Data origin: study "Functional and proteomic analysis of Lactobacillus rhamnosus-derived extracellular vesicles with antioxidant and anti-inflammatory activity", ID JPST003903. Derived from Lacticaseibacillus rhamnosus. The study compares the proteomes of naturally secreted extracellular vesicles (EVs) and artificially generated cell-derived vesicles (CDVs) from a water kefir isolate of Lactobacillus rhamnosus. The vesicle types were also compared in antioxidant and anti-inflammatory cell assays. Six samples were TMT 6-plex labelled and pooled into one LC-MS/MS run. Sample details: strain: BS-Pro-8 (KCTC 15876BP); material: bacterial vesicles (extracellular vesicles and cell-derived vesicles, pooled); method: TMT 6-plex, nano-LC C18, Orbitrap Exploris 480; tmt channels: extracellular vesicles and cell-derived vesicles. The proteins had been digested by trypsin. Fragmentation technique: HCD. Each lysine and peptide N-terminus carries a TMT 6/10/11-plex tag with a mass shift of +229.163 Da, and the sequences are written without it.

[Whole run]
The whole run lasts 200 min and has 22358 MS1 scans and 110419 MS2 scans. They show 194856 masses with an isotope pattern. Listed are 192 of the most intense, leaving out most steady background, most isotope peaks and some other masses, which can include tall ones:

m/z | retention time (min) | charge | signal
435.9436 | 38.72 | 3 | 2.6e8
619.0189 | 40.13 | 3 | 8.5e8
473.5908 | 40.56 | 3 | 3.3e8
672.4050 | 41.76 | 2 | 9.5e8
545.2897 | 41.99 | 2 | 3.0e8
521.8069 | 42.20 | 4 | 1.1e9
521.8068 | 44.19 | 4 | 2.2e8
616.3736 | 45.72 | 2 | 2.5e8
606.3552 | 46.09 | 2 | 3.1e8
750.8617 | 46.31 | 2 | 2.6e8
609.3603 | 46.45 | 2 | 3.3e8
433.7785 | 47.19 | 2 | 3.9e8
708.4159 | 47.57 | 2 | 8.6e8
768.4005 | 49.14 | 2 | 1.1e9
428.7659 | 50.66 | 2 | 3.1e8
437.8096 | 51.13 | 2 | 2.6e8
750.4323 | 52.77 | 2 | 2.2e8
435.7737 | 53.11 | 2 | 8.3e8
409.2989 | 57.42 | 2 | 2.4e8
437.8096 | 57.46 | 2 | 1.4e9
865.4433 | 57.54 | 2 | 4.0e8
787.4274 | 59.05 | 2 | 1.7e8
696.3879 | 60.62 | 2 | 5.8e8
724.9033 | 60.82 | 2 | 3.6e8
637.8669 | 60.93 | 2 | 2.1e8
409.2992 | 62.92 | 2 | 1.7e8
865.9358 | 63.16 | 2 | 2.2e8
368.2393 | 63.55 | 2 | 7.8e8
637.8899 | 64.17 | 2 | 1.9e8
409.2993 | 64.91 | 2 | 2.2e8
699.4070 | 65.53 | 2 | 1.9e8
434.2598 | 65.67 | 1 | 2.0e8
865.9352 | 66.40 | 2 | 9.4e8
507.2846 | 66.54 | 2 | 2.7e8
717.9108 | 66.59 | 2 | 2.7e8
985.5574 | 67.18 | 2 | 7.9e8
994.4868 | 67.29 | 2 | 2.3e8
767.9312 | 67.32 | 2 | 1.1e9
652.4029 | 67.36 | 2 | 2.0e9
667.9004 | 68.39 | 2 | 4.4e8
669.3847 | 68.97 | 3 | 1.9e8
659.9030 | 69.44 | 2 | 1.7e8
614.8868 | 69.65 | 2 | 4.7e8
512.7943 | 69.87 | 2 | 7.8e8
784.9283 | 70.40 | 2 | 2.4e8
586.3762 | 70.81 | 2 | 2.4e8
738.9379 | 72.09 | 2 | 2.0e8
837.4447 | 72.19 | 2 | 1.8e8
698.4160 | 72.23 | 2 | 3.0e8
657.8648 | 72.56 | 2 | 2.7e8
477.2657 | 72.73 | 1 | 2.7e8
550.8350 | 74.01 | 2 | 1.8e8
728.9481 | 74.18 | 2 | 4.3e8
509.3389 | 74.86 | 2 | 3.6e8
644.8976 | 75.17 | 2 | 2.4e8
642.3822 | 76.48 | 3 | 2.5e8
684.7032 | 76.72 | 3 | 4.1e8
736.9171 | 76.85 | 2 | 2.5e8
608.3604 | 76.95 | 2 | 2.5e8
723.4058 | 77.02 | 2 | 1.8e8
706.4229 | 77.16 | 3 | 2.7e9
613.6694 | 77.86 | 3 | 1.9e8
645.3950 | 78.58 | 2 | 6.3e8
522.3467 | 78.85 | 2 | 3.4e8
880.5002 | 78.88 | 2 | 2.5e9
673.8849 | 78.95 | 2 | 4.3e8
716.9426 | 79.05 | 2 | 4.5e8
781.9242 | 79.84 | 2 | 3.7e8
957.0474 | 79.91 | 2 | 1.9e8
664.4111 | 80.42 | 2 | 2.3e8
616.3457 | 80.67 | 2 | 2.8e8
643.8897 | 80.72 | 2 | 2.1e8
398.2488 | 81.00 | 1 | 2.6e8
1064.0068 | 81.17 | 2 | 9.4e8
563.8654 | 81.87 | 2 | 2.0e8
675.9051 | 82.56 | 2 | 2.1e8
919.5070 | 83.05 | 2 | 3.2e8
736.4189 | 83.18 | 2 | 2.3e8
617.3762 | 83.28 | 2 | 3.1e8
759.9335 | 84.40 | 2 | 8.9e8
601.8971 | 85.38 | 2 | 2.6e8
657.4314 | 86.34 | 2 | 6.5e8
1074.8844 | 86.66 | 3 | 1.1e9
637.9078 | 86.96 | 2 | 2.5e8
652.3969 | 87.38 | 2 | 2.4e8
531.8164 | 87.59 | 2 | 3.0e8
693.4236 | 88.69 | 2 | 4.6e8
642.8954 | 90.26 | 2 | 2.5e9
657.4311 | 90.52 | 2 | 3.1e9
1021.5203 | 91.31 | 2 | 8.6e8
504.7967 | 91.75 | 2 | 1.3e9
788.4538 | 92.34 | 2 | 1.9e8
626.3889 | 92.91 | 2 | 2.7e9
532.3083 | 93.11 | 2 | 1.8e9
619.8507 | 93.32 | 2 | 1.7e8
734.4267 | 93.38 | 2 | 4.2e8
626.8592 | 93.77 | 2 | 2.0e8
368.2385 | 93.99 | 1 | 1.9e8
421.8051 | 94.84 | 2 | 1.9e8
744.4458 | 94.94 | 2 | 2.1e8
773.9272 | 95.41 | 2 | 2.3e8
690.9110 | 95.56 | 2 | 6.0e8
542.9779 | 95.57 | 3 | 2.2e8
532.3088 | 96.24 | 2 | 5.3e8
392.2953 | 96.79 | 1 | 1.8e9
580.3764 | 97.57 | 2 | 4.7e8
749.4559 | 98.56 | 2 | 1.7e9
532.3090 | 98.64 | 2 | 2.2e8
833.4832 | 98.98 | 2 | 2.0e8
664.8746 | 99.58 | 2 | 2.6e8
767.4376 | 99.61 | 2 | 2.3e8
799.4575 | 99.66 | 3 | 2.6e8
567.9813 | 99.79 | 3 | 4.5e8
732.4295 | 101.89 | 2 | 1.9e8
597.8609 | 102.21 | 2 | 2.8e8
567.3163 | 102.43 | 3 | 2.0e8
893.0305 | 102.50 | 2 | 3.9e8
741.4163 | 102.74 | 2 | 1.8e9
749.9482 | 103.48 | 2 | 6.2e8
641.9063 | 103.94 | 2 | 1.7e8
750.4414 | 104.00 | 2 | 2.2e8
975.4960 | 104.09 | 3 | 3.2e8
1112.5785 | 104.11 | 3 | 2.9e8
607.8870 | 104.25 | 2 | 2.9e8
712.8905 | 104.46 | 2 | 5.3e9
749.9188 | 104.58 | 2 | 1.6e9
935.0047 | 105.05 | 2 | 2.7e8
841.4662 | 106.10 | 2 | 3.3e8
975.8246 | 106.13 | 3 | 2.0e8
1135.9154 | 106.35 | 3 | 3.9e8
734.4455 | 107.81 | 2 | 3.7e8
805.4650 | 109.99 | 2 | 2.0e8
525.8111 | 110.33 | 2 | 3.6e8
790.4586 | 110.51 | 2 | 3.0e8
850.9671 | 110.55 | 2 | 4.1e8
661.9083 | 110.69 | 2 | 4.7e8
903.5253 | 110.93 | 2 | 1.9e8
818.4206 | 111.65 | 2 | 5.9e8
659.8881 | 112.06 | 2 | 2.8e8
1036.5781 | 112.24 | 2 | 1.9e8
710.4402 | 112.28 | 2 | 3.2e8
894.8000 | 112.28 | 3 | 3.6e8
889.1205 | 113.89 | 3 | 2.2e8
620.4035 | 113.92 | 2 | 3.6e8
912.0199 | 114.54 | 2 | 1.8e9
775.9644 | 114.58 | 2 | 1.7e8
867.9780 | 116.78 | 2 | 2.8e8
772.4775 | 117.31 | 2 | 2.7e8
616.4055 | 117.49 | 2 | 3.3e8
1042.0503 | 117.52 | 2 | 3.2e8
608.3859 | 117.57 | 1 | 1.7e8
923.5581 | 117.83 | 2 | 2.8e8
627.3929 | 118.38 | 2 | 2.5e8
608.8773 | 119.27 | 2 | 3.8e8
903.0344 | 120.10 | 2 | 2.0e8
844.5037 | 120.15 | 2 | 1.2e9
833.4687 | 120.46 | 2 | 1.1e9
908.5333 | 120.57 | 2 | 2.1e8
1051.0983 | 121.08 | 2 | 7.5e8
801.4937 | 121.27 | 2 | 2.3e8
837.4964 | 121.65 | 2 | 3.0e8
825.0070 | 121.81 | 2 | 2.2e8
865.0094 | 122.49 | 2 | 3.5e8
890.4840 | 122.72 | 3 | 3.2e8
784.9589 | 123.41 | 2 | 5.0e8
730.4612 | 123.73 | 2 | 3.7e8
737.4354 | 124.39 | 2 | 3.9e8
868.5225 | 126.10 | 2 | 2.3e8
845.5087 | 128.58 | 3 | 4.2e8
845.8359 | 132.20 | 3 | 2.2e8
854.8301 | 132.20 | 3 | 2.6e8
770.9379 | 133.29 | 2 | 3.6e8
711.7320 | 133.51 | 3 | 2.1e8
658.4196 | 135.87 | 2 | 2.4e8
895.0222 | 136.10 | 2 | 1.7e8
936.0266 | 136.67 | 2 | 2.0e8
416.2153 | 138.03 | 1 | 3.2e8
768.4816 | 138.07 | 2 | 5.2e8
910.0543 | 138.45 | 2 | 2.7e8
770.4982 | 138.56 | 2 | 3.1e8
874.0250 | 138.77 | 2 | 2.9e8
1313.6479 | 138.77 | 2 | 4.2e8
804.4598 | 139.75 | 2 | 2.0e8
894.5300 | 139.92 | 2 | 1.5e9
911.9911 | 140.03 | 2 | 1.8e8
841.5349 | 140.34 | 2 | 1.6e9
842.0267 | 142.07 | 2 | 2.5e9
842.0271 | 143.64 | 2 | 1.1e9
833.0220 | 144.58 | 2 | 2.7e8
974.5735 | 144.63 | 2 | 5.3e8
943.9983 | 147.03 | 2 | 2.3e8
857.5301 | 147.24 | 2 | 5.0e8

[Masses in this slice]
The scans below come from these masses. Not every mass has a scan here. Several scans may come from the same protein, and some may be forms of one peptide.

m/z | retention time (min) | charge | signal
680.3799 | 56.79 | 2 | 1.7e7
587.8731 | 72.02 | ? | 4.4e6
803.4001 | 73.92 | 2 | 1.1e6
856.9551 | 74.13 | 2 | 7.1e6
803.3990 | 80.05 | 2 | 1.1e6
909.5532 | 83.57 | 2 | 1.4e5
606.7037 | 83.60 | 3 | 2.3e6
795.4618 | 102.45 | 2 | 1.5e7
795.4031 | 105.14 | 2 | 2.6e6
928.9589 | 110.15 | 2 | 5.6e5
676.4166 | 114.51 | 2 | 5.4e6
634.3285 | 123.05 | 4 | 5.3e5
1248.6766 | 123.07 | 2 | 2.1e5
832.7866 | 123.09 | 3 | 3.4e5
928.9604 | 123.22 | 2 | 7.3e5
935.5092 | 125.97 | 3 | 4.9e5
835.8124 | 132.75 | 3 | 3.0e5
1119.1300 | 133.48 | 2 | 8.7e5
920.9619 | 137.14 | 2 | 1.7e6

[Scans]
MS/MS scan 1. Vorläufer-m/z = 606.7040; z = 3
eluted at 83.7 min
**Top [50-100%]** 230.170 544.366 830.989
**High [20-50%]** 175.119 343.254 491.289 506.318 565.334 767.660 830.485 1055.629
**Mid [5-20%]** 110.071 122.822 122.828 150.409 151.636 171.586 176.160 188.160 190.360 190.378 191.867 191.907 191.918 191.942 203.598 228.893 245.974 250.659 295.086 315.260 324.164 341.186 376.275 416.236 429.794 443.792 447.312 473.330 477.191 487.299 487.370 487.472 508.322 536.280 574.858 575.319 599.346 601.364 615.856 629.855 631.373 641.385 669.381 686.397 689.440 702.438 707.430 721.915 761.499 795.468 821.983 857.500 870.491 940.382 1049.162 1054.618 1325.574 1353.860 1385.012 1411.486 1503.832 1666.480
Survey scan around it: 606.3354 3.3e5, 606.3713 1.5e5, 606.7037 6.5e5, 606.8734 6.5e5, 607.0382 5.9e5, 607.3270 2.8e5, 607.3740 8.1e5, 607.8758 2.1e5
Best hit: ADKLQDELAK (highly likely, 90%)
From: ATP-dependent Clp protease ATP-binding subunit (E6L36_02195, A0A0D6U9U8)
Fragment annotation:
y1 376.28
y2 447.31
y4 689.44
b2 416.24
b4^2 443.79
b6^2 565.33
b7^2 629.86
b8^2 686.40
b9^2 721.92
whole tag 230.17

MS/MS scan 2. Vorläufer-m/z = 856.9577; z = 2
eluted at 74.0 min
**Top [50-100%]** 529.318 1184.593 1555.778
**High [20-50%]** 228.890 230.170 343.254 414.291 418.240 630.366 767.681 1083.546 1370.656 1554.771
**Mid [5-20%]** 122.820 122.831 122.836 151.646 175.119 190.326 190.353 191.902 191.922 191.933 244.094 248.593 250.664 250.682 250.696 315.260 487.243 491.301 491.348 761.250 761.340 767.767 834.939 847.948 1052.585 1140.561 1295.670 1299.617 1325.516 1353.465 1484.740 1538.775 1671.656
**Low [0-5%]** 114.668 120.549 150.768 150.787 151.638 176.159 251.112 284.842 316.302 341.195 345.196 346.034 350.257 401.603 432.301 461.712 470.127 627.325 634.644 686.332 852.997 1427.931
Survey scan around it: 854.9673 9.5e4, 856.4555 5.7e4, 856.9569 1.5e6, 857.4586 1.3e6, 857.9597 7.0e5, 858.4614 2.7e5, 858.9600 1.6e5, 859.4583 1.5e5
Best hit: LADTPEPVNESGVR (almost certain, 99%)
From: ATP-dependent Clp protease ATP-binding subunit (E6L36_02195, A0A0D6U9U8)
Fragment annotation:
y1 175.12
y4 418.24
y10 1083.55
y11 1184.59
y12 1299.62
y13 1370.66
b1 343.25
b2 414.29
b3 529.32
b4 630.37
b8 1052.59
b10 1295.67
a1 315.26
parent-18^2 847.95
int(NE) 244.09
whole tag 230.17

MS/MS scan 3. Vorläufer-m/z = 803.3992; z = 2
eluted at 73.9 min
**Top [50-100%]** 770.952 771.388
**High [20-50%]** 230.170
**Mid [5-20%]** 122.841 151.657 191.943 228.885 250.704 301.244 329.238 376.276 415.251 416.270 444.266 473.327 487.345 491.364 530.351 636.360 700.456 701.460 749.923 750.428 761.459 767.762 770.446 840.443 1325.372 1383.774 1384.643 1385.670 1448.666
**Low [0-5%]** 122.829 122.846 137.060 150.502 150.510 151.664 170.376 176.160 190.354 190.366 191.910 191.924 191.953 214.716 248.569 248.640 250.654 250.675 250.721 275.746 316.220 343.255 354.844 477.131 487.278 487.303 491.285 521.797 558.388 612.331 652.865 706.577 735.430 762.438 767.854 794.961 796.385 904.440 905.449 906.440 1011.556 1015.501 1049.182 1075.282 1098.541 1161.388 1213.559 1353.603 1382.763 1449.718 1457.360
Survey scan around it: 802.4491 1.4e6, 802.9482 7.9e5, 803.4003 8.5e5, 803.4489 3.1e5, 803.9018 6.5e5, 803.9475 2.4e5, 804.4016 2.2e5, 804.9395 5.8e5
Best hit: VDM[Oxidation]SEYMEK (highly likely, 90%)
From: ATP-dependent Clp protease ATP-binding subunit (E6L36_02195, A0A0D6U9U8)
Fragment annotation:
y1 376.28
y3 636.36
y6 1015.50
b1 329.24
b2 444.27
y7-64 1098.54
y8-64 1213.56
b6-64 906.44
a1 301.24
a2 416.27
whole tag 230.17

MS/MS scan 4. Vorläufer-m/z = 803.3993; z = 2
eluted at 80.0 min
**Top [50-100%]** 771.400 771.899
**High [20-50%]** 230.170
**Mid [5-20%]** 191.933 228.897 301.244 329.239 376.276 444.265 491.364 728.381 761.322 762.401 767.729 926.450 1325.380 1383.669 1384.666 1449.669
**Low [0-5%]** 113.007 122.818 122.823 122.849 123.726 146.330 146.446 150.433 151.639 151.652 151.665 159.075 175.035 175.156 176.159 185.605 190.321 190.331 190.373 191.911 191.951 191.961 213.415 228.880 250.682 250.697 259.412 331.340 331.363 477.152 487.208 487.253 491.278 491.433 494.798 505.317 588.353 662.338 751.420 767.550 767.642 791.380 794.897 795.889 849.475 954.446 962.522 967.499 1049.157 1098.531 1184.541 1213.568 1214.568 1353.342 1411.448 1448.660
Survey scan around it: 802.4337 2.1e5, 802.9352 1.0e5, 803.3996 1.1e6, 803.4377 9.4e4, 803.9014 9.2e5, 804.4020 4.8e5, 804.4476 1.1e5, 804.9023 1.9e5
The same precursor as scan 3, but 6 min later. A modification may sit on another residue here, which would move the fragments between the two sites. The peaks in common include that scan's b1, b2 and y1.
Best hit: VDMSEYM[Oxidation]EK (highly likely, 90%)
From: ATP-dependent Clp protease ATP-binding subunit (E6L36_02195, A0A0D6U9U8)
Fragment annotation:
y1 376.28
y2 505.32
b1 329.24
b2 444.27
b4 662.34
b5 791.38
b6 954.45
y3-64 588.35
y4-64 751.42
y5-18 926.45
y6-64 967.50
y7-64 1098.53
y8-64 1213.57
a1 301.24
parent-64^2 771.40
whole tag 230.17
parent-64^2 isotope 771.90
y8-64 isotope 1214.57

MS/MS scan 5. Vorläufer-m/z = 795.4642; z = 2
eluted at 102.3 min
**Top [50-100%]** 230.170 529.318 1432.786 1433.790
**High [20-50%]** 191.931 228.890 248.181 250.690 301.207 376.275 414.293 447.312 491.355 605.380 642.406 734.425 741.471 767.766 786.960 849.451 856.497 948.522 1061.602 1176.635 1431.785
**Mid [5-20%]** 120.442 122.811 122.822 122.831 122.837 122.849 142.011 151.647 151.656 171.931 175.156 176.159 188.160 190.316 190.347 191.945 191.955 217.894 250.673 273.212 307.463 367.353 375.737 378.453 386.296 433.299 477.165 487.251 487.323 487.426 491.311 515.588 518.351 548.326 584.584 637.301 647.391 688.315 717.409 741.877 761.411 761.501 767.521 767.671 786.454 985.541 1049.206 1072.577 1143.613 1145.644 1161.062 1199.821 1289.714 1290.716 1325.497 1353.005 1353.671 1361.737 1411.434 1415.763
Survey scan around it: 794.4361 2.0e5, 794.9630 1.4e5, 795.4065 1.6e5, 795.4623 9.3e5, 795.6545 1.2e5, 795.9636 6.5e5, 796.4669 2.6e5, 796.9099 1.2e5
Best hit: AIDLVDESAAK (almost certain, 99%)
From: ATP-dependent Clp protease ATP-binding subunit (E6L36_02195, A0A0D6U9U8)
Fragment annotation:
y1 376.28
y2 447.31
y3 518.35
y4 605.38
y5 734.43
y6 849.45
y7 948.52
y8 1061.60
y9 1176.64
y10 1289.71
b1 301.21
b2 414.29
b3 529.32
b4 642.41
b5 741.47
b6 856.50
b7 985.54
b8 1072.58
b9 1143.61
a1 273.21
a2 386.30
parent-18^2 786.45
whole tag 230.17
parent-18^2 isotope 786.96
y10 isotope 1290.72

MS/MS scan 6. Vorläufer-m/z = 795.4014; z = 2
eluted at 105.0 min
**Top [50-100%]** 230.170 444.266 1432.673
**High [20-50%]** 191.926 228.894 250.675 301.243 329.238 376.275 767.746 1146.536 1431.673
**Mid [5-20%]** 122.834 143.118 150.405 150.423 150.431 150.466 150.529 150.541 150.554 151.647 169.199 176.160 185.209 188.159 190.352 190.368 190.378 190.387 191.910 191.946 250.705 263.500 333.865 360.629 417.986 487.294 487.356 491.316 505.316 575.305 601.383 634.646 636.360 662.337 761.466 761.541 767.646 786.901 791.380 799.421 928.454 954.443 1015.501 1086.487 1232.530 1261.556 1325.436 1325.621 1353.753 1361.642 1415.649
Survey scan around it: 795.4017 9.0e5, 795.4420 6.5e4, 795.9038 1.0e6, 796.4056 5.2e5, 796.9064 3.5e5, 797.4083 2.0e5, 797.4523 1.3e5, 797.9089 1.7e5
Relative to scan 3, the neutral mass is about 16.00 Da lighter. Shared peaks include scan 3's b1, b2, y1, y3 and y6.
Best hit: VDMSEYMEK (almost certain, 99%)
From: ATP-dependent Clp protease ATP-binding subunit (E6L36_02195, A0A0D6U9U8)
Fragment annotation:
y1 376.28
y2 505.32
y3 636.36
y4 799.42
y6 1015.50
y7 1146.54
y8 1261.56
b1 329.24
b2 444.27
b3 575.31
b4 662.34
b5 791.38
b6 954.44
a1 301.24
whole tag 230.17

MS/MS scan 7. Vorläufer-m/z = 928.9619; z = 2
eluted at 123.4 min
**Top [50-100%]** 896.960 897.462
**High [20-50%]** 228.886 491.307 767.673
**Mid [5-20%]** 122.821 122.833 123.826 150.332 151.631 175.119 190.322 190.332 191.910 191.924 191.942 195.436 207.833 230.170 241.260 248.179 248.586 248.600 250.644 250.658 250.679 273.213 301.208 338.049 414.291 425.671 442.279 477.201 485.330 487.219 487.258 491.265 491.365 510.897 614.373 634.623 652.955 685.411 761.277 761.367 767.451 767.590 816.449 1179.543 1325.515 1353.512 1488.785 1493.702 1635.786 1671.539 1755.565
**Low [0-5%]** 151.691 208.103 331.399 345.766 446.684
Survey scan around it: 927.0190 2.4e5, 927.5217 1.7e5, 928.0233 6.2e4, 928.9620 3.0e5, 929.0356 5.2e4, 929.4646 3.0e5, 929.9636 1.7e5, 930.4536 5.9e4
Best hit: ALAEAMFGSEDAM[Oxidation]IR (more likely than not, 80%); alternatively ALAEAM[Oxidation]FGSEDAMIR (less likely, 5%)
These differ only in where the modification sits.
From: ATP-dependent Clp protease ATP-binding subunit (E6L36_02195, A0A0D6U9U8)
Fragment annotation under the best match:
y1 175.12
b1 301.21
b2 414.29
b3 485.33
b4 614.37
b5 685.41
b6 816.45
y4-64 442.28
y11-64 1179.54
a1 273.21
parent-64^2 896.96
whole tag 230.17
parent-64^2 isotope 897.46

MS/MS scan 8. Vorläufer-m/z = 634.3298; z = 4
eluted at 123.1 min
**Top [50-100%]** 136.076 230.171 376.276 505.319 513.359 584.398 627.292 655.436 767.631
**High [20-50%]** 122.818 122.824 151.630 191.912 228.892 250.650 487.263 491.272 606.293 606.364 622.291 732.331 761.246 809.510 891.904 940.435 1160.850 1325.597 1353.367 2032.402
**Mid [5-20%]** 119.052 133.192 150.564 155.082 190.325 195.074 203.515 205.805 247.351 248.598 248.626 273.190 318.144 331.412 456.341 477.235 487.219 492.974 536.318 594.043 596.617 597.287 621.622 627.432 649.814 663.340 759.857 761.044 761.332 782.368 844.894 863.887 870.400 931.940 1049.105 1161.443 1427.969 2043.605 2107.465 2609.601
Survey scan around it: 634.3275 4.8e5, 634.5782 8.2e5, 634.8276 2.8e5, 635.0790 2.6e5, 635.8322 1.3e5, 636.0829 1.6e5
Best hit: LIGAAPGYVGYDEGGQLTEK plus a potassium ion in place of a proton (+37.956 Da), site not determined (highly likely, 90%)
From: ATP-dependent Clp protease ATP-binding subunit (E6L36_02195, A0A0D6U9U8)
Fragment annotation:
y1 376.28
y2 505.32
y3 606.36
y9^2 622.29
y11^2 732.33
y14^2 891.90
y15^2 940.44
b2 456.34
b3 513.36
b4 584.40
b5 655.44
b7 809.51
int(PGY) 318.14
imm Y 136.08
whole tag 230.17

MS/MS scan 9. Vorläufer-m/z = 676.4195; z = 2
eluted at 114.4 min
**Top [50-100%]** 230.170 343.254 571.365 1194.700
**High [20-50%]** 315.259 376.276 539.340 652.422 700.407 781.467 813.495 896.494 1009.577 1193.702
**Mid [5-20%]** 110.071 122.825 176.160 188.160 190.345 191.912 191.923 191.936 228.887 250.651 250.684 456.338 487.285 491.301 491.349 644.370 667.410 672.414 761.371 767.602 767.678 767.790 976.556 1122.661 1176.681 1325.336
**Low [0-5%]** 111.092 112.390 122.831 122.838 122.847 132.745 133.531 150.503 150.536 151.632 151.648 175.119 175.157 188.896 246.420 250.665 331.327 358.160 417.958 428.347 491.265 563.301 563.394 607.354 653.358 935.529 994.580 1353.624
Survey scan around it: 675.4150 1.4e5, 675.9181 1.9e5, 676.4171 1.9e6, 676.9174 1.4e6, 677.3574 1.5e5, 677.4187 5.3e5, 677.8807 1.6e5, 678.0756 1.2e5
Best hit: IIDEIYK (almost certain, 99%)
From: ATP-dependent Clp protease ATP-binding subunit (E6L36_02195, A0A0D6U9U8)
Fragment annotation:
y1 376.28
y2 539.34
y3 652.42
y4 781.47
y5 896.49
y6 1009.58
b1 343.25
b2 456.34
b3 571.37
b4 700.41
b5 813.50
b6 976.56
a1 315.26
a2 428.35
a4 672.41
parent-18^2 667.41
int(IDE) 358.16
whole tag 230.17

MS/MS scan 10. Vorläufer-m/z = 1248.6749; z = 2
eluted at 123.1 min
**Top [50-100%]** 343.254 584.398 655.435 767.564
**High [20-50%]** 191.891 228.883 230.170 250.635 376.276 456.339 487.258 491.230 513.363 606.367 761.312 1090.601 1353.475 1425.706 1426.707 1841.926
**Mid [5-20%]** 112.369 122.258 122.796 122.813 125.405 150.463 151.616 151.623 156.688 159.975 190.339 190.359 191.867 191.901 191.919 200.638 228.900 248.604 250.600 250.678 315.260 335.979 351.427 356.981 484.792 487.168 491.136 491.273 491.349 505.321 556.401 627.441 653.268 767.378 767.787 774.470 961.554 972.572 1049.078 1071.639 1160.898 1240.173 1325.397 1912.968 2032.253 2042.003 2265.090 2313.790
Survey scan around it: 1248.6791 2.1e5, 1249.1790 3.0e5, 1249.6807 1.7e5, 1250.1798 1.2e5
Against scan 8, the neutral mass is about 37.95 Da lighter. Recurring here: scan 8's b2, b3, b4, b5, y1, y2 and y3.
Best hit: LIGAAPGYVGYDEGGQLTEK (almost certain, 99%)
From: ATP-dependent Clp protease ATP-binding subunit (E6L36_02195, A0A0D6U9U8)
Fragment annotation:
y1 376.28
y2 505.32
y3 606.37
y7 961.55
y8 1090.60
y11 1425.71
y15 1841.93
y16 1912.97
b1 343.25
b2 456.34
b3 513.36
b4 584.40
b5 655.44
b8 972.57
b9 1071.64
a1 315.26
a4 556.40
a5 627.44
parent-17^2 1240.17
whole tag 230.17
y11 isotope 1426.71

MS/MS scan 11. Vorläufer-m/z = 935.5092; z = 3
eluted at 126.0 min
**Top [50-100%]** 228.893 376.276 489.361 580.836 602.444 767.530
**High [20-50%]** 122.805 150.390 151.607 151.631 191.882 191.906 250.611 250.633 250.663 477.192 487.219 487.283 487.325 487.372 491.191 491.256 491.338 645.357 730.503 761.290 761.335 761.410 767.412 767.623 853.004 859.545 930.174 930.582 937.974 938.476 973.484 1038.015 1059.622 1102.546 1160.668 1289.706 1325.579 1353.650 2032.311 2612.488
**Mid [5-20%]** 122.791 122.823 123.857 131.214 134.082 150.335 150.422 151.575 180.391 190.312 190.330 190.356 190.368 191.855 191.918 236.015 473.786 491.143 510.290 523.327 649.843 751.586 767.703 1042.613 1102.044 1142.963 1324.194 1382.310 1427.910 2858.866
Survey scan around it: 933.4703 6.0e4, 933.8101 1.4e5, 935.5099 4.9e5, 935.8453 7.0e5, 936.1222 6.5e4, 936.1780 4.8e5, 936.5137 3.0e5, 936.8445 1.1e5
Best hit: RFATIQVDEPTEEEAEQILK (almost certain, 99%)
From: ATP-dependent Clp protease ATP-binding subunit (E6L36_02195, A0A0D6U9U8)
Fragment annotation:
y1 376.28
y2 489.36
y3 602.44
y4 730.50
y5 859.55
y6 930.58
y7 1059.62
b6^2 473.79
b7^2 523.33
b8 1160.67
b8^2 580.84
b9 1289.71
b9^2 645.36
b14^2 937.97
b15^2 973.48
b16^2 1038.02
b17^2 1102.04
b14^2 isotope 938.48
b17^2 isotope 1102.55

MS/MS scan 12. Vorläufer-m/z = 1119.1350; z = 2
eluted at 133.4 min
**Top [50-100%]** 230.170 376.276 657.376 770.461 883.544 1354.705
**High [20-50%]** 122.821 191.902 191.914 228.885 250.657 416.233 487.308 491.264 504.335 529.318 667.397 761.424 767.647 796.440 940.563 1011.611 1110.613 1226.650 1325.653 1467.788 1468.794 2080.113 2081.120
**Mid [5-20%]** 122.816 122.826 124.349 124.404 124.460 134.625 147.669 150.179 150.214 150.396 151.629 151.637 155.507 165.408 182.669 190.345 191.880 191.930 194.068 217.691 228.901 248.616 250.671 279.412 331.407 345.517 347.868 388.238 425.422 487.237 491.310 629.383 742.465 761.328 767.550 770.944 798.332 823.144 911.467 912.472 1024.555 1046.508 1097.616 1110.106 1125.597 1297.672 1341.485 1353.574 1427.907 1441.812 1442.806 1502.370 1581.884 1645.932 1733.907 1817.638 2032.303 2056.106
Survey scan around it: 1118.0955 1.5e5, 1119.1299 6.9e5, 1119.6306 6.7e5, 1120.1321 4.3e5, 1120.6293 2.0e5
Best hit: GELQLIGATTLDEYQK (highly likely, 90%)
From: ATP-dependent Clp protease ATP-binding subunit (E6L36_02195, A0A0D6U9U8)
Fragment annotation:
y1 376.28
y2 504.34
y3 667.40
y4 796.44
y5 911.47
y6 1024.56
y7 1125.60
y8 1226.65
y9 1297.67
y10 1354.71
y11 1467.79
b2 416.23
b3 529.32
b4 657.38
b5 770.46
b6 883.54
b7 940.56
b8 1011.61
b12 1441.81
b14 1733.91
y2-17 487.31
a2 388.24
a4 629.38
a5 742.47
parent-17^2 1110.61
whole tag 230.17
b12 isotope 1442.81
y11 isotope 1468.79

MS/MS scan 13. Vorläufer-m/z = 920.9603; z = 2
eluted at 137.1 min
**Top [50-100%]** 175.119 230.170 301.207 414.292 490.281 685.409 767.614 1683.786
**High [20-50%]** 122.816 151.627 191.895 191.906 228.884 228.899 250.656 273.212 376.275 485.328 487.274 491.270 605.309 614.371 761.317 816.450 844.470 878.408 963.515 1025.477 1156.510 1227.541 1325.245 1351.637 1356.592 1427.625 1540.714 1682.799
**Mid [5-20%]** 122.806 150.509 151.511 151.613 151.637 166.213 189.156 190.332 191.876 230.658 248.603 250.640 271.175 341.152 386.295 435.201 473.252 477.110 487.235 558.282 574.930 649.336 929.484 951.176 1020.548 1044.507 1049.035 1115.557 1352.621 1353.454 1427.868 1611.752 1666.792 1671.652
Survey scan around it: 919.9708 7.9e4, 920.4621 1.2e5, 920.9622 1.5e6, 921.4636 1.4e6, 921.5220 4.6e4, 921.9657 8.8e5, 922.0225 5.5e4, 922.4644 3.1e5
Best hit: ALAEAMFGSEDAMIR (almost certain, 99%)
From: ATP-dependent Clp protease ATP-binding subunit (E6L36_02195, A0A0D6U9U8)
Fragment annotation:
y1 175.12
y4 490.28
y5 605.31
y8 878.41
y9 1025.48
y10 1156.51
y11 1227.54
y12 1356.59
y13 1427.63
y14 1540.71
b1 301.21
b2 414.29
b3 485.33
b4 614.37
b5 685.41
b6 816.45
b7 963.52
b8 1020.55
b11 1351.64
b14 1666.79
y2-17 271.18
y4-17 473.25
a1 273.21
a2 386.30
whole tag 230.17

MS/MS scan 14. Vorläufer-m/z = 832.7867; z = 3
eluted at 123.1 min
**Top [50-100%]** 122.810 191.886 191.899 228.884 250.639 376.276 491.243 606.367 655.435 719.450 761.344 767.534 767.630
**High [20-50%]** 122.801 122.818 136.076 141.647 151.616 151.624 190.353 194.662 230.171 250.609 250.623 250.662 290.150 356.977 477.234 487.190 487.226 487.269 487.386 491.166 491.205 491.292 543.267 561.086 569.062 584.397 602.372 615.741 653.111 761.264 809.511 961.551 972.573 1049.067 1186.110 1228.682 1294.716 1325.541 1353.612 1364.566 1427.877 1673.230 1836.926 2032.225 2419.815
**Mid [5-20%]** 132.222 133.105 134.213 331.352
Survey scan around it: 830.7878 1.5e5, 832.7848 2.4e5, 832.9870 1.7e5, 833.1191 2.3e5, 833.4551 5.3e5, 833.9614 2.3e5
The same neutral mass as scan 10, in a different charge state and at about the same time. Recurring here: scan 10's b4, b5, b8, y1, y3 and y7.
Best hit: LIGAAPGYVGYDEGGQLTEK (highly likely, 90%)
From: ATP-dependent Clp protease ATP-binding subunit (E6L36_02195, A0A0D6U9U8)
Fragment annotation:
y1 376.28
y3 606.37
y4 719.45
y7 961.55
b4 584.40
b5 655.44
b7 809.51
b8 972.57
imm Y 136.08
whole tag 230.17

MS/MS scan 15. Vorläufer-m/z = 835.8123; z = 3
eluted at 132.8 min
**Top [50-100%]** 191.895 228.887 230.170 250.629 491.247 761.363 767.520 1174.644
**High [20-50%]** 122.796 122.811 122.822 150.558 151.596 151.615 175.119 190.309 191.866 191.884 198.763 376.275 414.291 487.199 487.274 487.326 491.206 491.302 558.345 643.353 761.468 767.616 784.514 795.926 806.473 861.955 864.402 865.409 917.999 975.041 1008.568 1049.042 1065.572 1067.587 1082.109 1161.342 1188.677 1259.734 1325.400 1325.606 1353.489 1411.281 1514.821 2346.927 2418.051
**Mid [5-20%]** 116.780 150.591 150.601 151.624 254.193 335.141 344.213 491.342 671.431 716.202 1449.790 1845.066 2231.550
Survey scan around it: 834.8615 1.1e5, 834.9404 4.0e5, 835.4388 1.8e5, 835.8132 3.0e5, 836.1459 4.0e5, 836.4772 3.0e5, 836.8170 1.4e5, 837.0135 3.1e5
Best hit: NTILIMTSNIGATAIRDDK (highly likely, 90%)
From: ATP-dependent Clp protease ATP-binding subunit (E6L36_02195, A0A0D6U9U8)
Fragment annotation:
y1 376.28
y2 491.30
y15^2 918.00
b1 344.21
b3 558.35
b4 671.43
b5 784.51
b18^2 1065.57
whole tag 230.17

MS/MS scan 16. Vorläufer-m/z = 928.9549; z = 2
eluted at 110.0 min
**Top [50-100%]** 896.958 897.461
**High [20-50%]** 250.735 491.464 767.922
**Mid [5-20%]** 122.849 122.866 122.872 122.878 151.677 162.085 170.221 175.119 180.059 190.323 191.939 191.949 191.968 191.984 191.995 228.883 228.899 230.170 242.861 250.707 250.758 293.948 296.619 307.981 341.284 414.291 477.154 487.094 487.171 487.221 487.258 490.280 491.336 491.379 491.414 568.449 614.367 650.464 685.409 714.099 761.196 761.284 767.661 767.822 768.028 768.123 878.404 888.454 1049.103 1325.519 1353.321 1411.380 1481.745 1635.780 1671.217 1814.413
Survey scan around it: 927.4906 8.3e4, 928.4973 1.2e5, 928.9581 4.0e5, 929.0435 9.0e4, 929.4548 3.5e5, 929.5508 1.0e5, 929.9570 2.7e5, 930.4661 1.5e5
Against scan 13, the neutral mass is about 15.99 Da heavier. Shared peaks include that scan's b2, b4, b5, y1, y4 and y8.
Best hit: ALAEAM[Oxidation]FGSEDAMIR (highly likely, 90%)
From: ATP-dependent Clp protease ATP-binding subunit (E6L36_02195, A0A0D6U9U8)
Fragment annotation:
y1 175.12
y4 490.28
y8 878.40
b2 414.29
b4 614.37
b5 685.41
parent-64^2 896.96
whole tag 230.17
parent-64^2 isotope 897.46

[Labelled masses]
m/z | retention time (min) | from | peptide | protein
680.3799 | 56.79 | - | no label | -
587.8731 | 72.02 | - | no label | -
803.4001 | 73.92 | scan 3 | VDM[Oxidation]SEYMEK | ATP-dependent Clp protease ATP-binding subunit (A0A0D6U9U8)
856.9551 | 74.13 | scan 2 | LADTPEPVNESGVR | ATP-dependent Clp protease ATP-binding subunit (A0A0D6U9U8)
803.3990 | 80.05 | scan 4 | VDMSEYM[Oxidation]EK | ATP-dependent Clp protease ATP-binding subunit (A0A0D6U9U8)
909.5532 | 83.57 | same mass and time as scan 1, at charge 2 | ADKLQDELAK | ATP-dependent Clp protease ATP-binding subunit (A0A0D6U9U8)
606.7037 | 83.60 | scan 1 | ADKLQDELAK | ATP-dependent Clp protease ATP-binding subunit (A0A0D6U9U8)
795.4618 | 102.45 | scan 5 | AIDLVDESAAK | ATP-dependent Clp protease ATP-binding subunit (A0A0D6U9U8)
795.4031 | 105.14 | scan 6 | VDMSEYMEK | ATP-dependent Clp protease ATP-binding subunit (A0A0D6U9U8)
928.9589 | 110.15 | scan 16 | ALAEAM[Oxidation]FGSEDAMIR | ATP-dependent Clp protease ATP-binding subunit (A0A0D6U9U8)
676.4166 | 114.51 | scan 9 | IIDEIYK | ATP-dependent Clp protease ATP-binding subunit (A0A0D6U9U8)
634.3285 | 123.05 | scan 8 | LIGAAPGYVGYDEGGQLTEK, carrying a potassium ion in place of a proton (+37.956 Da) at an undetermined site | ATP-dependent Clp protease ATP-binding subunit (A0A0D6U9U8)
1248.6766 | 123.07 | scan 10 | LIGAAPGYVGYDEGGQLTEK | ATP-dependent Clp protease ATP-binding subunit (A0A0D6U9U8)
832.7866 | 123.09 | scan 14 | LIGAAPGYVGYDEGGQLTEK | ATP-dependent Clp protease ATP-binding subunit (A0A0D6U9U8)
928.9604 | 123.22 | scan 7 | ALAEAMFGSEDAM[Oxidation]IR (site uncertain) | ATP-dependent Clp protease ATP-binding subunit (A0A0D6U9U8)
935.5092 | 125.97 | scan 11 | RFATIQVDEPTEEEAEQILK | ATP-dependent Clp protease ATP-binding subunit (A0A0D6U9U8)
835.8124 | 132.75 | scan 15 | NTILIMTSNIGATAIRDDK | ATP-dependent Clp protease ATP-binding subunit (A0A0D6U9U8)
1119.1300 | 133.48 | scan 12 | GELQLIGATTLDEYQK | ATP-dependent Clp protease ATP-binding subunit (A0A0D6U9U8)
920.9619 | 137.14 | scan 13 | ALAEAMFGSEDAMIR | ATP-dependent Clp protease ATP-binding subunit (A0A0D6U9U8)

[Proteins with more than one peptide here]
- Scans 1, 2, 3, 4, 5, 6, 7, 8, 9, 10, 11, 12, 13, 14, 15 and 16: 10 peptides of ATP-dependent Clp protease ATP-binding subunit (E6L36_02195, A0A0D6U9U8). These scans cover residues 275-281, 318-333, 344-363, 402-412, 424-433, 464-477, 568-591, 597-616 and 662-680 of its 835 residues.